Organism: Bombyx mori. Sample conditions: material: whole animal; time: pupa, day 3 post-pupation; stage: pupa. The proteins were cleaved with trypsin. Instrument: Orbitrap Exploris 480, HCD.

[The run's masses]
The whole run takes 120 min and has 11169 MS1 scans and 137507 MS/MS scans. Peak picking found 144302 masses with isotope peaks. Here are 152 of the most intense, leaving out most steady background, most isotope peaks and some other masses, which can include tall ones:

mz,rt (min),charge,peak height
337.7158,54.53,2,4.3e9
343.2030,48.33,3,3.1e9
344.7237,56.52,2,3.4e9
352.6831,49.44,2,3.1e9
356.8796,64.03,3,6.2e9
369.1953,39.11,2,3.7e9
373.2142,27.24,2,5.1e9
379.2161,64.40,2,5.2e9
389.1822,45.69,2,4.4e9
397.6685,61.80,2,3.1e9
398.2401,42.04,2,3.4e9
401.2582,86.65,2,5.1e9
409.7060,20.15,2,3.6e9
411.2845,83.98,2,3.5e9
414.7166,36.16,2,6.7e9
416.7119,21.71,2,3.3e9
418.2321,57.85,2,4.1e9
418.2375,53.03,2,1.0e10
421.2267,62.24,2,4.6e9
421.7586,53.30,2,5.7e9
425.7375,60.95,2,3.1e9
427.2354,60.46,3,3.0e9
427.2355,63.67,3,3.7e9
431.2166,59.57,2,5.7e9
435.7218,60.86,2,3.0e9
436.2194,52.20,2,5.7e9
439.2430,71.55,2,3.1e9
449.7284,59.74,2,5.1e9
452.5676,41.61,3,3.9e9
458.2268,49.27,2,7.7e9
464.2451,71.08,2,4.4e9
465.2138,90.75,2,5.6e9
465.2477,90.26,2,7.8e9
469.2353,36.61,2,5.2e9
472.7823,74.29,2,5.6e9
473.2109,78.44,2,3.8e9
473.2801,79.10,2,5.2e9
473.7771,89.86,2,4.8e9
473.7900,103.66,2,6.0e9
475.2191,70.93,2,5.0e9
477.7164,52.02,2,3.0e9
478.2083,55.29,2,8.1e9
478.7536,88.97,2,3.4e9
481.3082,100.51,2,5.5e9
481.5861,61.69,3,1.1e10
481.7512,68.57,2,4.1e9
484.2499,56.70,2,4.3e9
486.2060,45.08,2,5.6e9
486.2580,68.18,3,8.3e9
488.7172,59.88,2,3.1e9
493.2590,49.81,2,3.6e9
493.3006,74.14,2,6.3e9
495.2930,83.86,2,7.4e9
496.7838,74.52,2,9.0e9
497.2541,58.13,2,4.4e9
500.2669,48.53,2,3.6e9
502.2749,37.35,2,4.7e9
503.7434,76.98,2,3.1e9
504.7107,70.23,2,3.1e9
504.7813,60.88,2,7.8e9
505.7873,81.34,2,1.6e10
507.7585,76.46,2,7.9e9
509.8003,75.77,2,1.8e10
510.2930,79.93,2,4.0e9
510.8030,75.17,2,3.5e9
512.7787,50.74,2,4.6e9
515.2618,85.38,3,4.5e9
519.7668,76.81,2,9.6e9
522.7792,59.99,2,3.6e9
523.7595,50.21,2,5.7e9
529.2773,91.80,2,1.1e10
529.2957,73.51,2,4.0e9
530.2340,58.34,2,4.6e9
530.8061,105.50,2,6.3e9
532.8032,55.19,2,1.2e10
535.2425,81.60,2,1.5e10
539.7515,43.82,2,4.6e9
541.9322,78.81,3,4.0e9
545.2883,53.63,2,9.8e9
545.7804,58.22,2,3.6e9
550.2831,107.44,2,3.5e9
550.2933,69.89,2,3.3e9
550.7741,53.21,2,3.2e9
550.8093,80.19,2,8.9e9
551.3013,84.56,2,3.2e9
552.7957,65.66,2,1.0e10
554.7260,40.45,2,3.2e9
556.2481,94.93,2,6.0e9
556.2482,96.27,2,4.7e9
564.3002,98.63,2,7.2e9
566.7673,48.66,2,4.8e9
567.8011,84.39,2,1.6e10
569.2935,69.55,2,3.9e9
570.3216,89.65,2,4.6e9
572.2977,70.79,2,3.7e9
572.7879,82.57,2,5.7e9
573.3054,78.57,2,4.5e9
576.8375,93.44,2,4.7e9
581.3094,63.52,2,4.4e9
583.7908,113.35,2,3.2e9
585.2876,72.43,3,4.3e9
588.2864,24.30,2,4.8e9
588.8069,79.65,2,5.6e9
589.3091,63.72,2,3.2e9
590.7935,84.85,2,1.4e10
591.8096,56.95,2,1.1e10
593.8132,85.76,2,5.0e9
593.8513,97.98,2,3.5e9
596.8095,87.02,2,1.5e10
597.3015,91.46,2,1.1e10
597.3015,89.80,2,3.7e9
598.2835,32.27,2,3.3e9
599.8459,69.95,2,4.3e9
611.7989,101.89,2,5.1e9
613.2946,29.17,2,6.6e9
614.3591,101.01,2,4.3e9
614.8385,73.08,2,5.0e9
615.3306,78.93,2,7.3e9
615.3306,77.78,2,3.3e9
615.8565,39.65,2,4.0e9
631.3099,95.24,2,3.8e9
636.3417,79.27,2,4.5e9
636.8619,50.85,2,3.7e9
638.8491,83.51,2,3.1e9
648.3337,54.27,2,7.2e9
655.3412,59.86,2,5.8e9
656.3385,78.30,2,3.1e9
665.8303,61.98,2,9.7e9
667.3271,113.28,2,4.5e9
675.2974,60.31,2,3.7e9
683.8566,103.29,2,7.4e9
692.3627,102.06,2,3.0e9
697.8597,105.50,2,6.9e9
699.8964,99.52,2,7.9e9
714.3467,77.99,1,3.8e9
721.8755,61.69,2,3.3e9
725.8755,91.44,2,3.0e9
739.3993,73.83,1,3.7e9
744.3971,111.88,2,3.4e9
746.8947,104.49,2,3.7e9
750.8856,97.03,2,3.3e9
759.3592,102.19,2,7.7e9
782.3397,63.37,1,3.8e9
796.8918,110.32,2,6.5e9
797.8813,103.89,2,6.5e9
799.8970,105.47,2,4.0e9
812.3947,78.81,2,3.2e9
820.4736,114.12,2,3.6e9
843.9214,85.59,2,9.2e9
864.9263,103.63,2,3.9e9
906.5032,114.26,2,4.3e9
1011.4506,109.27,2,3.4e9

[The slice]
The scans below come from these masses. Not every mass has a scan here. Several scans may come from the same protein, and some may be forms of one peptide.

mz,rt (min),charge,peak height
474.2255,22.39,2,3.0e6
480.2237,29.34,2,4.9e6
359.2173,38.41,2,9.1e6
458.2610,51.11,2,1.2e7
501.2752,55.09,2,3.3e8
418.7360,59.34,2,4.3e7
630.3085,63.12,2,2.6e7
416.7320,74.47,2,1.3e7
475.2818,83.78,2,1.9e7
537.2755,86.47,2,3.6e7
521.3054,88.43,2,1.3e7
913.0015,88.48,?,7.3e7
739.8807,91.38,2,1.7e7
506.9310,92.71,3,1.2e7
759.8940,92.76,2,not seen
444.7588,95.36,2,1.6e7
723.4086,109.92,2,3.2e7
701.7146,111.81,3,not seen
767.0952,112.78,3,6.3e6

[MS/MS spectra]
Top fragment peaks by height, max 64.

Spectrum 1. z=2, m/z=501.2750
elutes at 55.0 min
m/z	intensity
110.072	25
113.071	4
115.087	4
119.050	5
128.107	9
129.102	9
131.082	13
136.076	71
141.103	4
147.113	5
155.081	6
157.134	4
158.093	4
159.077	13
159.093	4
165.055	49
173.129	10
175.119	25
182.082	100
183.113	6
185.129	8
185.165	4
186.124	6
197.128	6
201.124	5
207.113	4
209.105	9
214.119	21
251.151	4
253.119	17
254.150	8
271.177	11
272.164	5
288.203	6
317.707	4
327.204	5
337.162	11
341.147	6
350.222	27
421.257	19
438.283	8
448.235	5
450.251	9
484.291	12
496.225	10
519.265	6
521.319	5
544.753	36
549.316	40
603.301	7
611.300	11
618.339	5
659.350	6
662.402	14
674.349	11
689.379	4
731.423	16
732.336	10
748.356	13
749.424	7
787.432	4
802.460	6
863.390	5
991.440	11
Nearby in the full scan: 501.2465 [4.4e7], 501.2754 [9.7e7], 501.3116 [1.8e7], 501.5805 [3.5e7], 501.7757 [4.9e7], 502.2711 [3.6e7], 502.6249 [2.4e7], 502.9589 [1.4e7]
Rank 1: VNIAGEEIR at M+1, probability 0.75
Protein: Signal transducer and activator of transcription (100302627, A0A8R2QX78), if the peptide is right
Marked peaks: 175.12 (y1 +R); 288.20 (y2 +I); 674.35 (y6); 787.43 (y7 +I); 214.12 (b2 +VN); 327.20 (b3 +I); 158.09 (y1-NH3); 271.18 (y2-NH3); 186.12 (a2)

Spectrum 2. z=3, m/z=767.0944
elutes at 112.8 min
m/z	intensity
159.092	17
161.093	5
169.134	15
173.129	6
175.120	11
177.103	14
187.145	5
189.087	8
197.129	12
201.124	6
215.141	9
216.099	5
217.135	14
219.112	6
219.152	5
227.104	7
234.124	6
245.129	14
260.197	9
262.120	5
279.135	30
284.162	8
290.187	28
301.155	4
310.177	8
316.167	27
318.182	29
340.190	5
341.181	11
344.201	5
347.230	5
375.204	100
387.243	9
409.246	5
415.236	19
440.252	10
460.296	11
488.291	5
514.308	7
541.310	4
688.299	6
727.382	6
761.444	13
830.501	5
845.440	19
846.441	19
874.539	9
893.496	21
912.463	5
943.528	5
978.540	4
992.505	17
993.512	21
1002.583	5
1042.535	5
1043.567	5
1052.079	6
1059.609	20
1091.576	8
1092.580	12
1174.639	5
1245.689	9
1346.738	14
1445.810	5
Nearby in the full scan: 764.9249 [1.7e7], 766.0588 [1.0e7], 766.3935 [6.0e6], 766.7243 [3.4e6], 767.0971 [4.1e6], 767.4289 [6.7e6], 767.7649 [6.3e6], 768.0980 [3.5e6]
Rank 1: VPFAVPDKVTWGQLAETLSLK, probability 0.99
Protein: Signal transducer and activator of transcription (100302627, A0A8R2QX78)
Marked peaks: 260.20 (y2 +LK); 347.23 (y3 +S); 761.44 (y7); 874.54 (y8 +L); 1002.58 (y9 +Q); 1059.61 (y10 +G); 1245.69 (y11 +W); 1346.74 (y12 +T); 1445.81 (y13 +V); 893.50 (y16(2+) +PDK); 978.54 (y18(2+) +AV); 1052.08 (y19(2+) +F); 197.13 (b2 +VP); 344.20 (b3 +F); 415.24 (b4 +A); 514.31 (b5 +V); 1043.57 (y19-NH3(2+)); 169.13 (a2); 387.24 (a4); 316.17 (internal-PFA); 318.18 (internal-FAV); 341.18 (internal-PDK); 440.25 (internal-VPDK); 727.38 (internal-PDKVTW); 159.09 (immonium W)

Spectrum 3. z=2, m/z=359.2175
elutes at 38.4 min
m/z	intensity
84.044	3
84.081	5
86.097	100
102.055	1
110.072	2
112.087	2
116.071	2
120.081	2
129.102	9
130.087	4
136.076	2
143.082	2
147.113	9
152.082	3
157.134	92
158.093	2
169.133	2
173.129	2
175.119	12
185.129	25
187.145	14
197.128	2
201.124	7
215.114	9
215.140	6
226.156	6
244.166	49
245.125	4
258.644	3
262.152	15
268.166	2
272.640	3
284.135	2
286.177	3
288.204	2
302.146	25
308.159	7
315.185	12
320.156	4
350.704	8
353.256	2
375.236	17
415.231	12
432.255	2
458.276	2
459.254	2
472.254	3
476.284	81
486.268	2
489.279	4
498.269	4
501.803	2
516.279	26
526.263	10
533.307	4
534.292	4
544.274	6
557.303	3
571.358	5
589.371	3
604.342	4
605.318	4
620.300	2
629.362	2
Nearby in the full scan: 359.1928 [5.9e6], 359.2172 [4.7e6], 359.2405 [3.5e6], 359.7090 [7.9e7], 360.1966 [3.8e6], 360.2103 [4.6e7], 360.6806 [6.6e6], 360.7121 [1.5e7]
Rank 1: LAGLTSR, probability 0.90
Protein: ATP-binding cassette sub-family D member 3 (A0A8R2R2F6)
Marked peaks: 175.12 (y1 +R); 262.15 (y2 +S); 476.28 (y4 +LT); 533.31 (y5 +G); 604.34 (y6 +A); 185.13 (b2 +LA); 158.09 (y1-NH3); 245.13 (y2-NH3); 458.28 (y4-H2O); 459.25 (y4-NH3); 516.28 (y5-NH3); 258.64 (y5-NH3(2+)); 157.13 (a2); 350.70 (parent-NH3(2+)); 187.15 (internal-LT-CO); 197.13 (internal-LT-H2O); 215.14 (internal-LT); 86.10 (immonium L/I); 112.09 (immonium R-NH3)

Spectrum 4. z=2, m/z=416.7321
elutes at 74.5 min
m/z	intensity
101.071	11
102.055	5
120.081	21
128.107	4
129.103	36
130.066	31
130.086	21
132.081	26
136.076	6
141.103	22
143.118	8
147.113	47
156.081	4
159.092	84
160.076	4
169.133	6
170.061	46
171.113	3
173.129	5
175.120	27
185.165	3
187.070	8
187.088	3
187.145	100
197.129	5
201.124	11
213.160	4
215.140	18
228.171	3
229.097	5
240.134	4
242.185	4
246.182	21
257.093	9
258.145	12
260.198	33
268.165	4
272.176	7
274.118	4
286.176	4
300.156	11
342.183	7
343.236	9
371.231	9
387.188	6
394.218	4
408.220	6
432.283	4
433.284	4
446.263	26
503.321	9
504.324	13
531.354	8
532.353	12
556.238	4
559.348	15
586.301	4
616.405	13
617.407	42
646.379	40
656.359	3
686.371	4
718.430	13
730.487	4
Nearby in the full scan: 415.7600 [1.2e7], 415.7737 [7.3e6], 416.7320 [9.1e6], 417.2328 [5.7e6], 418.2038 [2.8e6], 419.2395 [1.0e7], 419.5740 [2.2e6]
Rank 1: WSIGELK, probability 0.99
Protein: ATP-binding cassette sub-family D member 3 (A0A8R2R2F6)
Marked peaks: 147.11 (y1 +K); 260.20 (y2 +L); 446.26 (y4 +GE); 559.35 (y5 +I); 646.38 (y6 +S); 274.12 (b2 +WS); 129.10 (y1-H2O); 130.09 (y1-NH3); 242.19 (y2-H2O); 371.23 (y3-H2O); 408.22 (parent-NH3(2+)); 240.13 (internal-SIG-H2O); 258.15 (internal-SIG); 300.16 (internal-IGE); 387.19 (internal-SIGE); 102.06 (immonium E); 159.09 (immonium W)

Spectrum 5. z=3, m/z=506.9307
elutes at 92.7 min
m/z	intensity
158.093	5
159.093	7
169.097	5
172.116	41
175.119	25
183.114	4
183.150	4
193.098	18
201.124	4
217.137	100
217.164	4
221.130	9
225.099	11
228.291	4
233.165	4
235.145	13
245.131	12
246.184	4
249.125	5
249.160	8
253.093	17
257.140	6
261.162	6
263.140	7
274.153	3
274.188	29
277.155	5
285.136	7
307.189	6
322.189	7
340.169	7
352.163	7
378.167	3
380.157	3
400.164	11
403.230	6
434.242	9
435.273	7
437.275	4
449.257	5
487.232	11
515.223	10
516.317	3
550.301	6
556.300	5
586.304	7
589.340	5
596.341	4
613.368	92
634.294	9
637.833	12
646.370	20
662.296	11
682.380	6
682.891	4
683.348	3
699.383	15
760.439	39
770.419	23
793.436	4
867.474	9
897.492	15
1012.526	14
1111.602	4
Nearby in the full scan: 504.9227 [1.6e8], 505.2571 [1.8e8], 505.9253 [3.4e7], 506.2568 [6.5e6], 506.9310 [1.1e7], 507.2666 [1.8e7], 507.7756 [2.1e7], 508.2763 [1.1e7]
Rank 1: MIYVDHFPIEVR, probability 0.99
Protein: Signal transducer and activator of transcription (100302627, A0A8R2QX78)
Marked peaks: 175.12 (y1 +R); 274.19 (y2 +V); 403.23 (y3 +E); 516.32 (y4 +I); 613.37 (y5 +P); 307.19 (y5(2+)); 760.44 (y6 +F); 897.49 (y7 +H); 449.26 (y7(2+)); 1012.53 (y8 +D); 1111.60 (y9 +V); 556.30 (y9(2+)); 637.83 (y10(2+) +Y); 245.13 (b2 +MI); 158.09 (y1-NH3); 596.34 (y5-NH3); 217.14 (a2); 225.10 (internal-DH-CO); 235.15 (internal-YV-CO); 249.16 (internal-IY-CO); 253.09 (internal-DH); 257.14 (internal-HF-CO); 263.14 (internal-YV); 277.16 (internal-IY); 285.14 (internal-HF); 352.16 (internal-VDH); 378.17 (internal-YVD); 400.16 (internal-DHF); 515.22 (internal-YVDH)
Apparently also in the isolation window: FPALTYFR (2+, m/z 507.78): 322.19 (y2); 586.30 (y4); 699.38 (y5); 770.42 (y6); 867.47 (y7)

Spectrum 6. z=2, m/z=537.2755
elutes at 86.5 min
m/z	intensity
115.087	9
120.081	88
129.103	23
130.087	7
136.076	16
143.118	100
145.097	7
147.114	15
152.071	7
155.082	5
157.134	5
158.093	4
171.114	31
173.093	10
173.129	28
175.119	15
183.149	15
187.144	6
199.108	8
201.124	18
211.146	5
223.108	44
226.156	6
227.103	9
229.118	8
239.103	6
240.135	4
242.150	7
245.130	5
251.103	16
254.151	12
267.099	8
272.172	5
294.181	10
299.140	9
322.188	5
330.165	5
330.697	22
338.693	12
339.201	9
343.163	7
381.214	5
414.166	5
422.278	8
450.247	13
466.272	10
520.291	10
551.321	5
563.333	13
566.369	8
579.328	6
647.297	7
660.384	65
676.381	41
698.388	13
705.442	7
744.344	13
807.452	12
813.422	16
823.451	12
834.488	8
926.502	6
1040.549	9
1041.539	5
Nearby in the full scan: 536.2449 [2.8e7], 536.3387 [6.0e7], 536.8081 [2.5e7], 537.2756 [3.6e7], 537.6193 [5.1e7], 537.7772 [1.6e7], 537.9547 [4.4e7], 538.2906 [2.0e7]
Rank 1: unassigned
Some peaks fit a peptide that may have been co-isolated: GLATVENLDFEKFK (3+, m/z 537.62): 147.11 (y1); 171.11 (b2); 242.15 (b3); 294.18 (y2); 422.28 (y3); 551.32 (y4); 698.39 (y5); 926.50 (y7)

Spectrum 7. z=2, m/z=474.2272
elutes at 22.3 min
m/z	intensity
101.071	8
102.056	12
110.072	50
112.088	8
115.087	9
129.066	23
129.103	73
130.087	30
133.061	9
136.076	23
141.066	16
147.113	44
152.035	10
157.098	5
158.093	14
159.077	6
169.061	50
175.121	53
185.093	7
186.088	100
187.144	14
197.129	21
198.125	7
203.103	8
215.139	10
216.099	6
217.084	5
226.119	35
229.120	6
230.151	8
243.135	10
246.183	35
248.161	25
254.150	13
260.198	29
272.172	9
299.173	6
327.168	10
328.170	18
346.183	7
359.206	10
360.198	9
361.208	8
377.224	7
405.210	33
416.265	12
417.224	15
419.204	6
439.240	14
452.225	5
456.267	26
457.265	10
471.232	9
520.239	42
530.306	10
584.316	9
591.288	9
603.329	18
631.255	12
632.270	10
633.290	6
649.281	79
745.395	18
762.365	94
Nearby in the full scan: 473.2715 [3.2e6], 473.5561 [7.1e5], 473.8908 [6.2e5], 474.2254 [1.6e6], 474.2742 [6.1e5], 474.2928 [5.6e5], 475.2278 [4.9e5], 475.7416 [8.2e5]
Rank 1: GQIEDTER, probability 0.85
Protein: Signal transducer and activator of transcription (100302627, A0A8R2QX78)
Marked peaks: 175.12 (y1 +R); 405.21 (y3 +TE); 520.24 (y4 +D); 649.28 (y5 +E); 762.37 (y6 +I); 186.09 (b2 +GQ); 299.17 (b3 +I); 169.06 (b2-NH3); 158.09 (a2); 101.07 (immonium Q); 102.06 (immonium E); 112.09 (immonium R-NH3)

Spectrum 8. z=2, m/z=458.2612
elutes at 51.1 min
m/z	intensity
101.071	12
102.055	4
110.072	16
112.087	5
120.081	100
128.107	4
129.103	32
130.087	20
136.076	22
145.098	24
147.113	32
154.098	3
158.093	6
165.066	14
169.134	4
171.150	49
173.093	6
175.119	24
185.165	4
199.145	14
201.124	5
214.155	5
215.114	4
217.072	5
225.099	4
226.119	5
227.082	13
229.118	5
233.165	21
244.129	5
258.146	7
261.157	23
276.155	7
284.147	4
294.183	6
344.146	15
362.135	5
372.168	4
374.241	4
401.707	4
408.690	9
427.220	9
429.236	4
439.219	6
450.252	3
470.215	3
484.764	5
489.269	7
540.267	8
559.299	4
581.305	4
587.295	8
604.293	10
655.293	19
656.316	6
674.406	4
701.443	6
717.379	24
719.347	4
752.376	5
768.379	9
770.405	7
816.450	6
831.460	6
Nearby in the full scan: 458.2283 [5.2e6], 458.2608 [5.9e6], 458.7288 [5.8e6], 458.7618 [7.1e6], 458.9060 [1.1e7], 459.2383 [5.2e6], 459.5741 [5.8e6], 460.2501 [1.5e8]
Rank 1: VVLDDINK, probability 0.99
Protein: ATP-binding cassette sub-family D member 3 (A0A8R2R2F6)
Marked peaks: 147.11 (y1 +K); 261.16 (y2 +N); 374.24 (y3 +I); 489.27 (y4 +D); 604.29 (y5 +D); 717.38 (y6 +L); 816.45 (y7 +V); 199.15 (b2 +VV); 129.10 (y1-H2O); 130.09 (y1-NH3); 244.13 (y2-NH3); 171.15 (a2); 344.15 (internal-LDD)

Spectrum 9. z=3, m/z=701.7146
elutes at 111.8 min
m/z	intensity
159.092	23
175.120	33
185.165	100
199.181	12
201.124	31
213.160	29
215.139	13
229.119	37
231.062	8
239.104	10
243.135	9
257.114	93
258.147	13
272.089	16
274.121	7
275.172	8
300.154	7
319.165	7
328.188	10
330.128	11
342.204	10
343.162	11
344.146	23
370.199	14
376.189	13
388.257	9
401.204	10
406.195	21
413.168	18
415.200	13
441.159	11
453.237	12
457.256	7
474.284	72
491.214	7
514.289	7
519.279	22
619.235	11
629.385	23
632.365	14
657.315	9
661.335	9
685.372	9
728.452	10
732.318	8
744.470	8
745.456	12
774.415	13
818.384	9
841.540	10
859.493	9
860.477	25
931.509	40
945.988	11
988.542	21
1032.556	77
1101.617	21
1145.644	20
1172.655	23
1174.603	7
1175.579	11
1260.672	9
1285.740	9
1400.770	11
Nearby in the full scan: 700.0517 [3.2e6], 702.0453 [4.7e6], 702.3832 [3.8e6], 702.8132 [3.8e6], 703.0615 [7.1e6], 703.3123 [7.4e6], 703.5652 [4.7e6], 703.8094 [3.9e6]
Rank 1: IVDDLFDLALEDKDILQK, probability 0.99
Protein: GYF domain-containing protein (A0A8R2M064)
Marked peaks: 275.17 (y2 +QK); 388.26 (y3 +L); 744.47 (y6 +KDI); 859.49 (y7 +D); 988.54 (y8 +E); 1101.62 (y9 +L); 1172.66 (y10 +A); 1285.74 (y11 +L); 1400.77 (y12 +D); 774.42 (y13(2+) +F); 945.99 (y16(2+) +DDL); 213.16 (b2 +IV); 328.19 (b3 +D); 258.15 (y2-NH3); 185.17 (a2); 300.15 (internal-DLA); 330.13 (internal-VDD); 342.20 (internal-DIL); 344.15 (internal-DDL); 376.19 (internal-DLF); 491.21 (internal-DDLF)

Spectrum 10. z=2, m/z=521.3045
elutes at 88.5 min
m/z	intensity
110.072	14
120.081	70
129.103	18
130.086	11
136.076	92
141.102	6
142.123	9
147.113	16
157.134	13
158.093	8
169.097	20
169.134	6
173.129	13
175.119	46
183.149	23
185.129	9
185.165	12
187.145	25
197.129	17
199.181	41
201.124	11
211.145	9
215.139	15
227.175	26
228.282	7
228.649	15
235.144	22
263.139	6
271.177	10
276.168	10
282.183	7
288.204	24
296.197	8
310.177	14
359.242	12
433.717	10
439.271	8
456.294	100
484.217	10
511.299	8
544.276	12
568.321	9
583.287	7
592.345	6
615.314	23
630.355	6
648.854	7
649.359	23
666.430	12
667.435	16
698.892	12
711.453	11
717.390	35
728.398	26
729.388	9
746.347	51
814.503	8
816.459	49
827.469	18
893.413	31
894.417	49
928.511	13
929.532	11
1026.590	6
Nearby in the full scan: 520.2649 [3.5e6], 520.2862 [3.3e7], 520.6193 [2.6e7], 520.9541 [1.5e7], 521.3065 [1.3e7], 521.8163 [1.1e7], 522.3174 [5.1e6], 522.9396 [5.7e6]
Rank 1: LTVLASFYK, probability 0.99
Protein: ATP-binding cassette sub-family D member 3 (A0A8R2R2F6)
Marked peaks: 147.11 (y1 +K); 310.18 (y2 +Y); 544.28 (y4 +SF); 615.31 (y5 +A); 728.40 (y6 +L); 827.47 (y7 +V); 928.51 (y8 +T); 215.14 (b2 +LT); 129.10 (y1-H2O); 130.09 (y1-NH3); 197.13 (b2-H2O); 296.20 (b3-H2O); 187.15 (a2); 120.08 (immonium F); 136.08 (immonium Y)

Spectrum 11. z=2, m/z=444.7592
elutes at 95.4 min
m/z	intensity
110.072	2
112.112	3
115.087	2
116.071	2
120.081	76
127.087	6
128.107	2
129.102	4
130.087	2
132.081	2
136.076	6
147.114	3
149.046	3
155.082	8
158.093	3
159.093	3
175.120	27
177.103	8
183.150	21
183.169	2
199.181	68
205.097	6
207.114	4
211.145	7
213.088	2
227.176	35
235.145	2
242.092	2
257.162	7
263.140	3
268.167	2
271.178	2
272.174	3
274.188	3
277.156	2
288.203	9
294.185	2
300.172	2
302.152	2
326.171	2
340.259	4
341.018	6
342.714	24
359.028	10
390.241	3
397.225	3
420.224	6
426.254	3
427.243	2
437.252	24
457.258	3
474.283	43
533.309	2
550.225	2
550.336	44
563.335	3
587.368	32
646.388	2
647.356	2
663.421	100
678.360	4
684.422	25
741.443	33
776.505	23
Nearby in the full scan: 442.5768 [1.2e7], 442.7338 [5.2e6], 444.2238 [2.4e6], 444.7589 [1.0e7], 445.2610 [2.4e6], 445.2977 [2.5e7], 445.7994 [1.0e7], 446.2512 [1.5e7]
Rank 1: FGPLWLR, probability 0.99
Protein: GYF domain-containing protein (A0A8R2M064)
Marked peaks: 175.12 (y1 +R); 288.20 (y2 +L); 474.28 (y3 +W); 587.37 (y4 +L); 294.19 (y4(2+)); 684.42 (y5 +P); 342.71 (y5(2+)); 741.44 (y6 +G); 205.10 (b2 +FG); 302.15 (b3 +P); 158.09 (y1-NH3); 271.18 (y2-NH3); 457.26 (y3-NH3); 397.23 (b4-H2O); 177.10 (a2); 127.09 (internal-GP-CO); 155.08 (internal-GP); 183.15 (internal-PL-CO); 211.15 (internal-PL); 268.17 (internal-GPL); 272.17 (internal-LW-CO); 300.17 (internal-LW); 120.08 (immonium F); 159.09 (immonium W)

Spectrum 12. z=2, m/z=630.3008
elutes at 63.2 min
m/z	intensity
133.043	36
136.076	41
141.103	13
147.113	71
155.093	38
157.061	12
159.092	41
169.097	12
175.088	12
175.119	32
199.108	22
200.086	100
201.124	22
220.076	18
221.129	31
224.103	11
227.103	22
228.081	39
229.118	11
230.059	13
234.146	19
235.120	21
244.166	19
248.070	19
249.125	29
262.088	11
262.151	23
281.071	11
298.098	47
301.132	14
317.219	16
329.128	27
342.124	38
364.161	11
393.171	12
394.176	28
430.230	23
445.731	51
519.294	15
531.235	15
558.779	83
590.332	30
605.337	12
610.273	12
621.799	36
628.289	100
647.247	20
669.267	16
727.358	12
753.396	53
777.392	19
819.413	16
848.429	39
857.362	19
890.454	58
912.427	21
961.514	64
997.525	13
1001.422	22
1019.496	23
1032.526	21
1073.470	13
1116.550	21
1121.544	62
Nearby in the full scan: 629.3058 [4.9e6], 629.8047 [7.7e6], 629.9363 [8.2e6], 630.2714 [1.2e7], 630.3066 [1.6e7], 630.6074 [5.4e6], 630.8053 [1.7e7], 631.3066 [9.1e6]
Rank 1: HC(+57.02)LASWIESR at M+1, probability 0.90
Protein: Signal transducer and activator of transcription (100302627, A0A8R2QX78)
Marked peaks: 175.12 (y1 +R); 262.15 (y2 +S); 777.39 (y6); 848.43 (y7 +A); 961.51 (y8 +L); 1121.54 (y9 +C(+57.02)); 298.10 (b2 +HC(+57.02)); 393.17 (b3-H2O); 133.04 (immonium C(cam)); 159.09 (immonium W)

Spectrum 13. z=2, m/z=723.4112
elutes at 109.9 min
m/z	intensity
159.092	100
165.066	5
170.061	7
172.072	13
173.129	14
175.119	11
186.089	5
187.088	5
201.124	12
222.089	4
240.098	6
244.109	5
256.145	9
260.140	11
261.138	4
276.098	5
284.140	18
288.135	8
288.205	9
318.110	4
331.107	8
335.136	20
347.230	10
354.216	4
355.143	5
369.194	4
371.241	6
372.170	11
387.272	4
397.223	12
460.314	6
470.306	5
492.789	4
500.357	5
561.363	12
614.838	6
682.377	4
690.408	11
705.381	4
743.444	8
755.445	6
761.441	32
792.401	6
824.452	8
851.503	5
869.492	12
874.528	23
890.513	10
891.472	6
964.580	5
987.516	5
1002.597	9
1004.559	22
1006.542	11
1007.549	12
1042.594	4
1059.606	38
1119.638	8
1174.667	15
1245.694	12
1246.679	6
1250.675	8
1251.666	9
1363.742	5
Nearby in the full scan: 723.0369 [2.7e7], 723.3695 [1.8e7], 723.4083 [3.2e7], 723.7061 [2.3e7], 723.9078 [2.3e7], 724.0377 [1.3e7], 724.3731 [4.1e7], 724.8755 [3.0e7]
Compared with scan 2, the neutral mass is about 853.45 Da lighter. Shared peaks include scan 2's y3, y7, y8, y9, y10 and y11.
Rank 1: VTWGQLAETLSLK, probability 0.90
Protein: Signal transducer and activator of transcription (100302627, A0A8R2QX78)
Marked peaks: 347.23 (y3 +SLK); 460.31 (y4 +L); 561.36 (y5 +T); 690.41 (y6 +E); 761.44 (y7 +A); 874.53 (y8 +L); 1002.60 (y9 +Q); 1059.61 (y10 +G); 1245.69 (y11 +W); 201.12 (b2 +VT); 492.79 (y9-H2O(2+)); 614.84 (y11-NH3(2+)); 369.19 (b3-H2O); 173.13 (a2); 186.09 (internal-GQ); 244.11 (internal-WG); 260.14 (internal-TW-CO); 288.14 (internal-TW); 372.17 (internal-WGQ); 159.09 (immonium W)

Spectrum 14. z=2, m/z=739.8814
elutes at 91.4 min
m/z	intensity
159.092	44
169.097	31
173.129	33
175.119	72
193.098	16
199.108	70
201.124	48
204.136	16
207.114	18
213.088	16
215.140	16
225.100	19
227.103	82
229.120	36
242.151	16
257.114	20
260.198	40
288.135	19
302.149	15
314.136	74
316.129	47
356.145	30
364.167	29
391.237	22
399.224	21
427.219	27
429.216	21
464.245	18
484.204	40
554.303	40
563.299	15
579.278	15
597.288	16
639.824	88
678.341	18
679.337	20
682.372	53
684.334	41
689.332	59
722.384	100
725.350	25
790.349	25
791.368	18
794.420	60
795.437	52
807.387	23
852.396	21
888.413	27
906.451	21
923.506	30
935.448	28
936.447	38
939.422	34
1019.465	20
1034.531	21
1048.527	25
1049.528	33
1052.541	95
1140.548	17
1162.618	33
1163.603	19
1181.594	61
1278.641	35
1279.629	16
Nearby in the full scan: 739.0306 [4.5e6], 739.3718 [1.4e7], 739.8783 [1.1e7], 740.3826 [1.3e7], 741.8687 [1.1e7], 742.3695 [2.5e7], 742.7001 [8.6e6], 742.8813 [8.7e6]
Rank 1: LSPEEQIQYMIK, probability 0.99
Protein: ATP-binding cassette sub-family D member 3 (A0A8R2R2F6)
Marked peaks: 260.20 (y2 +IK); 391.24 (y3 +M); 554.30 (y4 +Y); 682.37 (y5 +Q); 795.44 (y6 +I); 923.51 (y7 +Q); 1052.54 (y8 +E); 1181.59 (y9 +E); 1278.64 (y10 +P); 639.82 (y10(2+)); 201.12 (b2 +LS); 427.22 (b4 +PE); 1034.53 (y8-H2O); 173.13 (a2); 399.22 (a4); 314.14 (internal-SPE); 356.15 (internal-PEE); 484.20 (internal-PEEQ); 597.29 (internal-PEEQI); 725.35 (internal-PEEQIQ)

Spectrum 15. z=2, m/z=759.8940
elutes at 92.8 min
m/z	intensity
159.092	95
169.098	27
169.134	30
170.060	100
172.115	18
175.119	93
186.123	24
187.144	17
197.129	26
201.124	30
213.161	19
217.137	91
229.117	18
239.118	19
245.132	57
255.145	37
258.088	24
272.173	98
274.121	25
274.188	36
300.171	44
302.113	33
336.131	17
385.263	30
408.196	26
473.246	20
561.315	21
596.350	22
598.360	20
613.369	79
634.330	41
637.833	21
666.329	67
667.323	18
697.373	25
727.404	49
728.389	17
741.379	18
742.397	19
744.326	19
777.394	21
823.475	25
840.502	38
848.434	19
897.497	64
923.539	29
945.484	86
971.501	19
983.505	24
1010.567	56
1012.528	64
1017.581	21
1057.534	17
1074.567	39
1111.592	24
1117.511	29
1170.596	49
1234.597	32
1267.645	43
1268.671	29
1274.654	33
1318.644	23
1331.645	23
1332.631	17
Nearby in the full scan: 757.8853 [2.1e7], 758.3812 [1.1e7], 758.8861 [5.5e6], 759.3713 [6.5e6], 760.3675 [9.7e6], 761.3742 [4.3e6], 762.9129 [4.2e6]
Same neutral mass as scan 5, at another charge and at about the same time. The peaks in common include that scan's b2, y1, y2, y5, y7, y8, y9 and y10(2+).
Rank 1: MIYVDHFPIEVR, probability 0.99
Protein: Signal transducer and activator of transcription (100302627, A0A8R2QX78)
Marked peaks: 175.12 (y1 +R); 274.19 (y2 +V); 613.37 (y5 +PIE); 897.50 (y7 +HF); 1012.53 (y8 +D); 1111.59 (y9 +V); 1274.65 (y10 +Y); 637.83 (y10(2+)); 245.13 (b2 +MI); 408.20 (b3 +Y); 217.14 (a2)

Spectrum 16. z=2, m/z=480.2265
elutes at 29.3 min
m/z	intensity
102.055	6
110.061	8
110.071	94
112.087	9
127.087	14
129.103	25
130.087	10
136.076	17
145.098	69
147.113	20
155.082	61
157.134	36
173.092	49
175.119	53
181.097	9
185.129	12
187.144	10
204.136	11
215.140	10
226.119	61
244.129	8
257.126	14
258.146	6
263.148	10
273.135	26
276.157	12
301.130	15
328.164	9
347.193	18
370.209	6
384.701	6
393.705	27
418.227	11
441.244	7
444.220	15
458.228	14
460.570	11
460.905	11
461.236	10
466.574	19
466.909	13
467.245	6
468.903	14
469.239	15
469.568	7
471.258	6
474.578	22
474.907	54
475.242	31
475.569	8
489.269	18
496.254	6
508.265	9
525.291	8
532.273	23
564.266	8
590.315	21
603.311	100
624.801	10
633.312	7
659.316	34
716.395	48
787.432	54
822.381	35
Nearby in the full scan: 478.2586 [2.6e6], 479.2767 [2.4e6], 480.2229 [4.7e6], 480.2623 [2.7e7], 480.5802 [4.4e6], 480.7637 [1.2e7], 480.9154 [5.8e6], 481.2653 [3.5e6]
Rank 1: HYYTYGR, probability 0.60
Protein: ATP-binding cassette sub-family D member 3 (A0A8R2R2F6), if the peptide is right
Marked peaks: 175.12 (y1 +R); 496.25 (y4 +TYG); 659.32 (y5 +Y); 822.38 (y6 +Y); 301.13 (b2 +HY); 273.14 (a2); 110.07 (immonium H); 112.09 (immonium R-NH3); 136.08 (immonium Y)
Apparently also in the isolation window: ATAIANAAEK (2+, m/z 480.26): 147.11 (y1); 173.09 (b2); 244.13 (b3); 276.16 (y2); 347.19 (y3); 418.23 (y4); 532.27 (y5); 603.31 (y6); 716.40 (y7); 787.43 (y8)

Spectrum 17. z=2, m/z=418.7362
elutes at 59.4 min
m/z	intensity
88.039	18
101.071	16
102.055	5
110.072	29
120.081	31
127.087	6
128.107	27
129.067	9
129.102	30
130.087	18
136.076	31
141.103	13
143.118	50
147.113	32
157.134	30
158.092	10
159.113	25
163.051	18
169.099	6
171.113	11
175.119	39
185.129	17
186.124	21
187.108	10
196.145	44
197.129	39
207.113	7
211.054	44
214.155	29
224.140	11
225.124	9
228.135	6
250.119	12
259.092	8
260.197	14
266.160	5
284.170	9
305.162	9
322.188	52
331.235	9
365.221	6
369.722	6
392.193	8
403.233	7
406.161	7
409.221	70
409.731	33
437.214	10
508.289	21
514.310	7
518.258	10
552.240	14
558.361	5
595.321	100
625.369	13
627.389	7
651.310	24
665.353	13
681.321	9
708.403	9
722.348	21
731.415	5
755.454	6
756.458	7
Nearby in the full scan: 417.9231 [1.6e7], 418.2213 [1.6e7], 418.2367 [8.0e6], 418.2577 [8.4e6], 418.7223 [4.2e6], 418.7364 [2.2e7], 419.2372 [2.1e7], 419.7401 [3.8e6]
Rank 1: QLSVSFR, probability 0.99
Protein: Signal transducer and activator of transcription (100302627, A0A8R2QX78)
Marked peaks: 175.12 (y1 +R); 322.19 (y2 +F); 409.22 (y3 +S); 508.29 (y4 +V); 595.32 (y5 +S); 708.40 (y6 +L); 158.09 (y1-NH3); 305.16 (y2-NH3); 392.19 (y3-NH3); 224.14 (b2-H2O); 225.12 (b2-NH3); 101.07 (a1); 214.16 (a2); 409.73 (parent-H2O(2+)); 120.08 (immonium F)

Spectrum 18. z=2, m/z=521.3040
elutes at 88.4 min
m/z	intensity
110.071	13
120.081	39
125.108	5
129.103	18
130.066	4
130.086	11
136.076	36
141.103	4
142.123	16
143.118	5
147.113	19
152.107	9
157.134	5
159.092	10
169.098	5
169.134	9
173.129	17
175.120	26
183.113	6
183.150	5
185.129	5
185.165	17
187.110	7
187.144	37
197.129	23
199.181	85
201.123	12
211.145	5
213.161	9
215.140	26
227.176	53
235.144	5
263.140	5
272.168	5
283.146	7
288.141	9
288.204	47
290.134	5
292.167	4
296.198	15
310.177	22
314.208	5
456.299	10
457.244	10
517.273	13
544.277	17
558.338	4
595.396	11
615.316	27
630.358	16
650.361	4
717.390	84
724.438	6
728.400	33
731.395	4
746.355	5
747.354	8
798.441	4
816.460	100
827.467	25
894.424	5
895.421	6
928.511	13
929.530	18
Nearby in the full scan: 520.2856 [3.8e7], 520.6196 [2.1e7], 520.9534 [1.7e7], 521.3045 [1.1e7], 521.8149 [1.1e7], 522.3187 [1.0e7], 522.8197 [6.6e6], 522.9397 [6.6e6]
Same precursor as scan 10 and at about the same time. Recurring here: scan 10's b2, y1, y2, y4, y5, y6, y7 and y8.
Rank 1: LTVLASFYK, probability 0.99
Protein: ATP-binding cassette sub-family D member 3 (A0A8R2R2F6)
Marked peaks: 147.11 (y1 +K); 310.18 (y2 +Y); 457.24 (y3 +F); 544.28 (y4 +S); 615.32 (y5 +A); 728.40 (y6 +L); 827.47 (y7 +V); 928.51 (y8 +T); 215.14 (b2 +LT); 314.21 (b3 +V); 129.10 (y1-H2O); 130.09 (y1-NH3); 292.17 (y2-H2O); 197.13 (b2-H2O); 296.20 (b3-H2O); 187.14 (a2); 120.08 (immonium F); 136.08 (immonium Y)

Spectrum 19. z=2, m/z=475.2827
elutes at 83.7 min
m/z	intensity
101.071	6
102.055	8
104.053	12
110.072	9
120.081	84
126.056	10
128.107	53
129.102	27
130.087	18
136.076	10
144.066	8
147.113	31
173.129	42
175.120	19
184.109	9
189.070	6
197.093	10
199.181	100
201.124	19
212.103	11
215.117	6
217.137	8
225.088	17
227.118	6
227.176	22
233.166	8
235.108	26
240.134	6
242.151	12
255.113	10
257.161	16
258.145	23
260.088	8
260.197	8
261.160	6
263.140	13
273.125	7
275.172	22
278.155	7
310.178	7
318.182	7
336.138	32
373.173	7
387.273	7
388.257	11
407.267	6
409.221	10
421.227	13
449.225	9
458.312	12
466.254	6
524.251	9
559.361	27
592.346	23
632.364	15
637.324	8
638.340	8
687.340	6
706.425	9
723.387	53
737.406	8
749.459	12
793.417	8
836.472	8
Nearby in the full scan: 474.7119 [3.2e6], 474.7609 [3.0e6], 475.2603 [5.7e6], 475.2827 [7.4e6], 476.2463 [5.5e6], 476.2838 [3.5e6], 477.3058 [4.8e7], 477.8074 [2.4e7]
Rank 1: LIMGFIQK, probability 0.99
Protein: Signal transducer and activator of transcription (100302627, A0A8R2QX78)
Marked peaks: 147.11 (y1 +K); 275.17 (y2 +Q); 388.26 (y3 +I); 592.35 (y5 +GF); 723.39 (y6 +M); 836.47 (y7 +I); 227.18 (b2 +LI); 129.10 (y1-H2O); 130.09 (y1-NH3); 257.16 (y2-H2O); 258.15 (y2-NH3); 199.18 (a2); 318.18 (internal-GFI); 336.14 (internal-MGF); 449.23 (internal-IMGF); 101.07 (immonium Q); 104.05 (immonium M); 120.08 (immonium F)

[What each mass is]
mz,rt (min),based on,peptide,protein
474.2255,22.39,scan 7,GQIEDTER,Signal transducer and activator of transcription (A0A8R2QX78)
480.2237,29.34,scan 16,HYYTYGR (uncertain),"ATP-binding cassette sub-family D member 3 (A0A8R2R2F6), if the peptide is right"
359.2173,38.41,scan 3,LAGLTSR,ATP-binding cassette sub-family D member 3 (A0A8R2R2F6)
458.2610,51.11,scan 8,VVLDDINK,ATP-binding cassette sub-family D member 3 (A0A8R2R2F6)
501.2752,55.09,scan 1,VNIAGEEIR at M+1 (uncertain),"Signal transducer and activator of transcription (A0A8R2QX78), if the peptide is right"
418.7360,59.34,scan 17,QLSVSFR,Signal transducer and activator of transcription (A0A8R2QX78)
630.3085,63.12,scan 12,HC(+57.02)LASWIESR at M+1,Signal transducer and activator of transcription (A0A8R2QX78)
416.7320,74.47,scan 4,WSIGELK,ATP-binding cassette sub-family D member 3 (A0A8R2R2F6)
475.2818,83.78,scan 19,LIMGFIQK,Signal transducer and activator of transcription (A0A8R2QX78)
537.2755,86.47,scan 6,unknown,-
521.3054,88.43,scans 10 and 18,LTVLASFYK,ATP-binding cassette sub-family D member 3 (A0A8R2R2F6)
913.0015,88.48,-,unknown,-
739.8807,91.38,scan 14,LSPEEQIQYMIK,ATP-binding cassette sub-family D member 3 (A0A8R2R2F6)
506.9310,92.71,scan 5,MIYVDHFPIEVR,Signal transducer and activator of transcription (A0A8R2QX78)
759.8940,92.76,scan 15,MIYVDHFPIEVR,Signal transducer and activator of transcription (A0A8R2QX78)
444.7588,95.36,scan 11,FGPLWLR,GYF domain-containing protein (A0A8R2M064)
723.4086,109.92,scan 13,VTWGQLAETLSLK,Signal transducer and activator of transcription (A0A8R2QX78)
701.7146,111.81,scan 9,IVDDLFDLALEDKDILQK,GYF domain-containing protein (A0A8R2M064)
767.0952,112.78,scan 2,VPFAVPDKVTWGQLAETLSLK,Signal transducer and activator of transcription (A0A8R2QX78)

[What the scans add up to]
- Scans 2, 5, 7, 12, 13, 15, 17 and 19: 7 peptides of Signal transducer and activator of transcription (100302627, A0A8R2QX78). These scans cover residues 20-41, 198-205, 411-417, 494-514 and 592-599 of its 770 residues. Scan 1 may belong here too.
- Scans 3, 4, 8, 10, 14 and 18: 5 peptides of ATP-binding cassette sub-family D member 3 (A0A8R2R2F6). These scans cover residues 46-57, 154-160, 299-307, 393-399 and 405-412 of its 667 residues. Scan 16 may belong here too.
- Scans 9 and 11: 2 peptides of GYF domain-containing protein (A0A8R2M064). These scans cover residues 10-16 and 529-546 of its 1514 residues.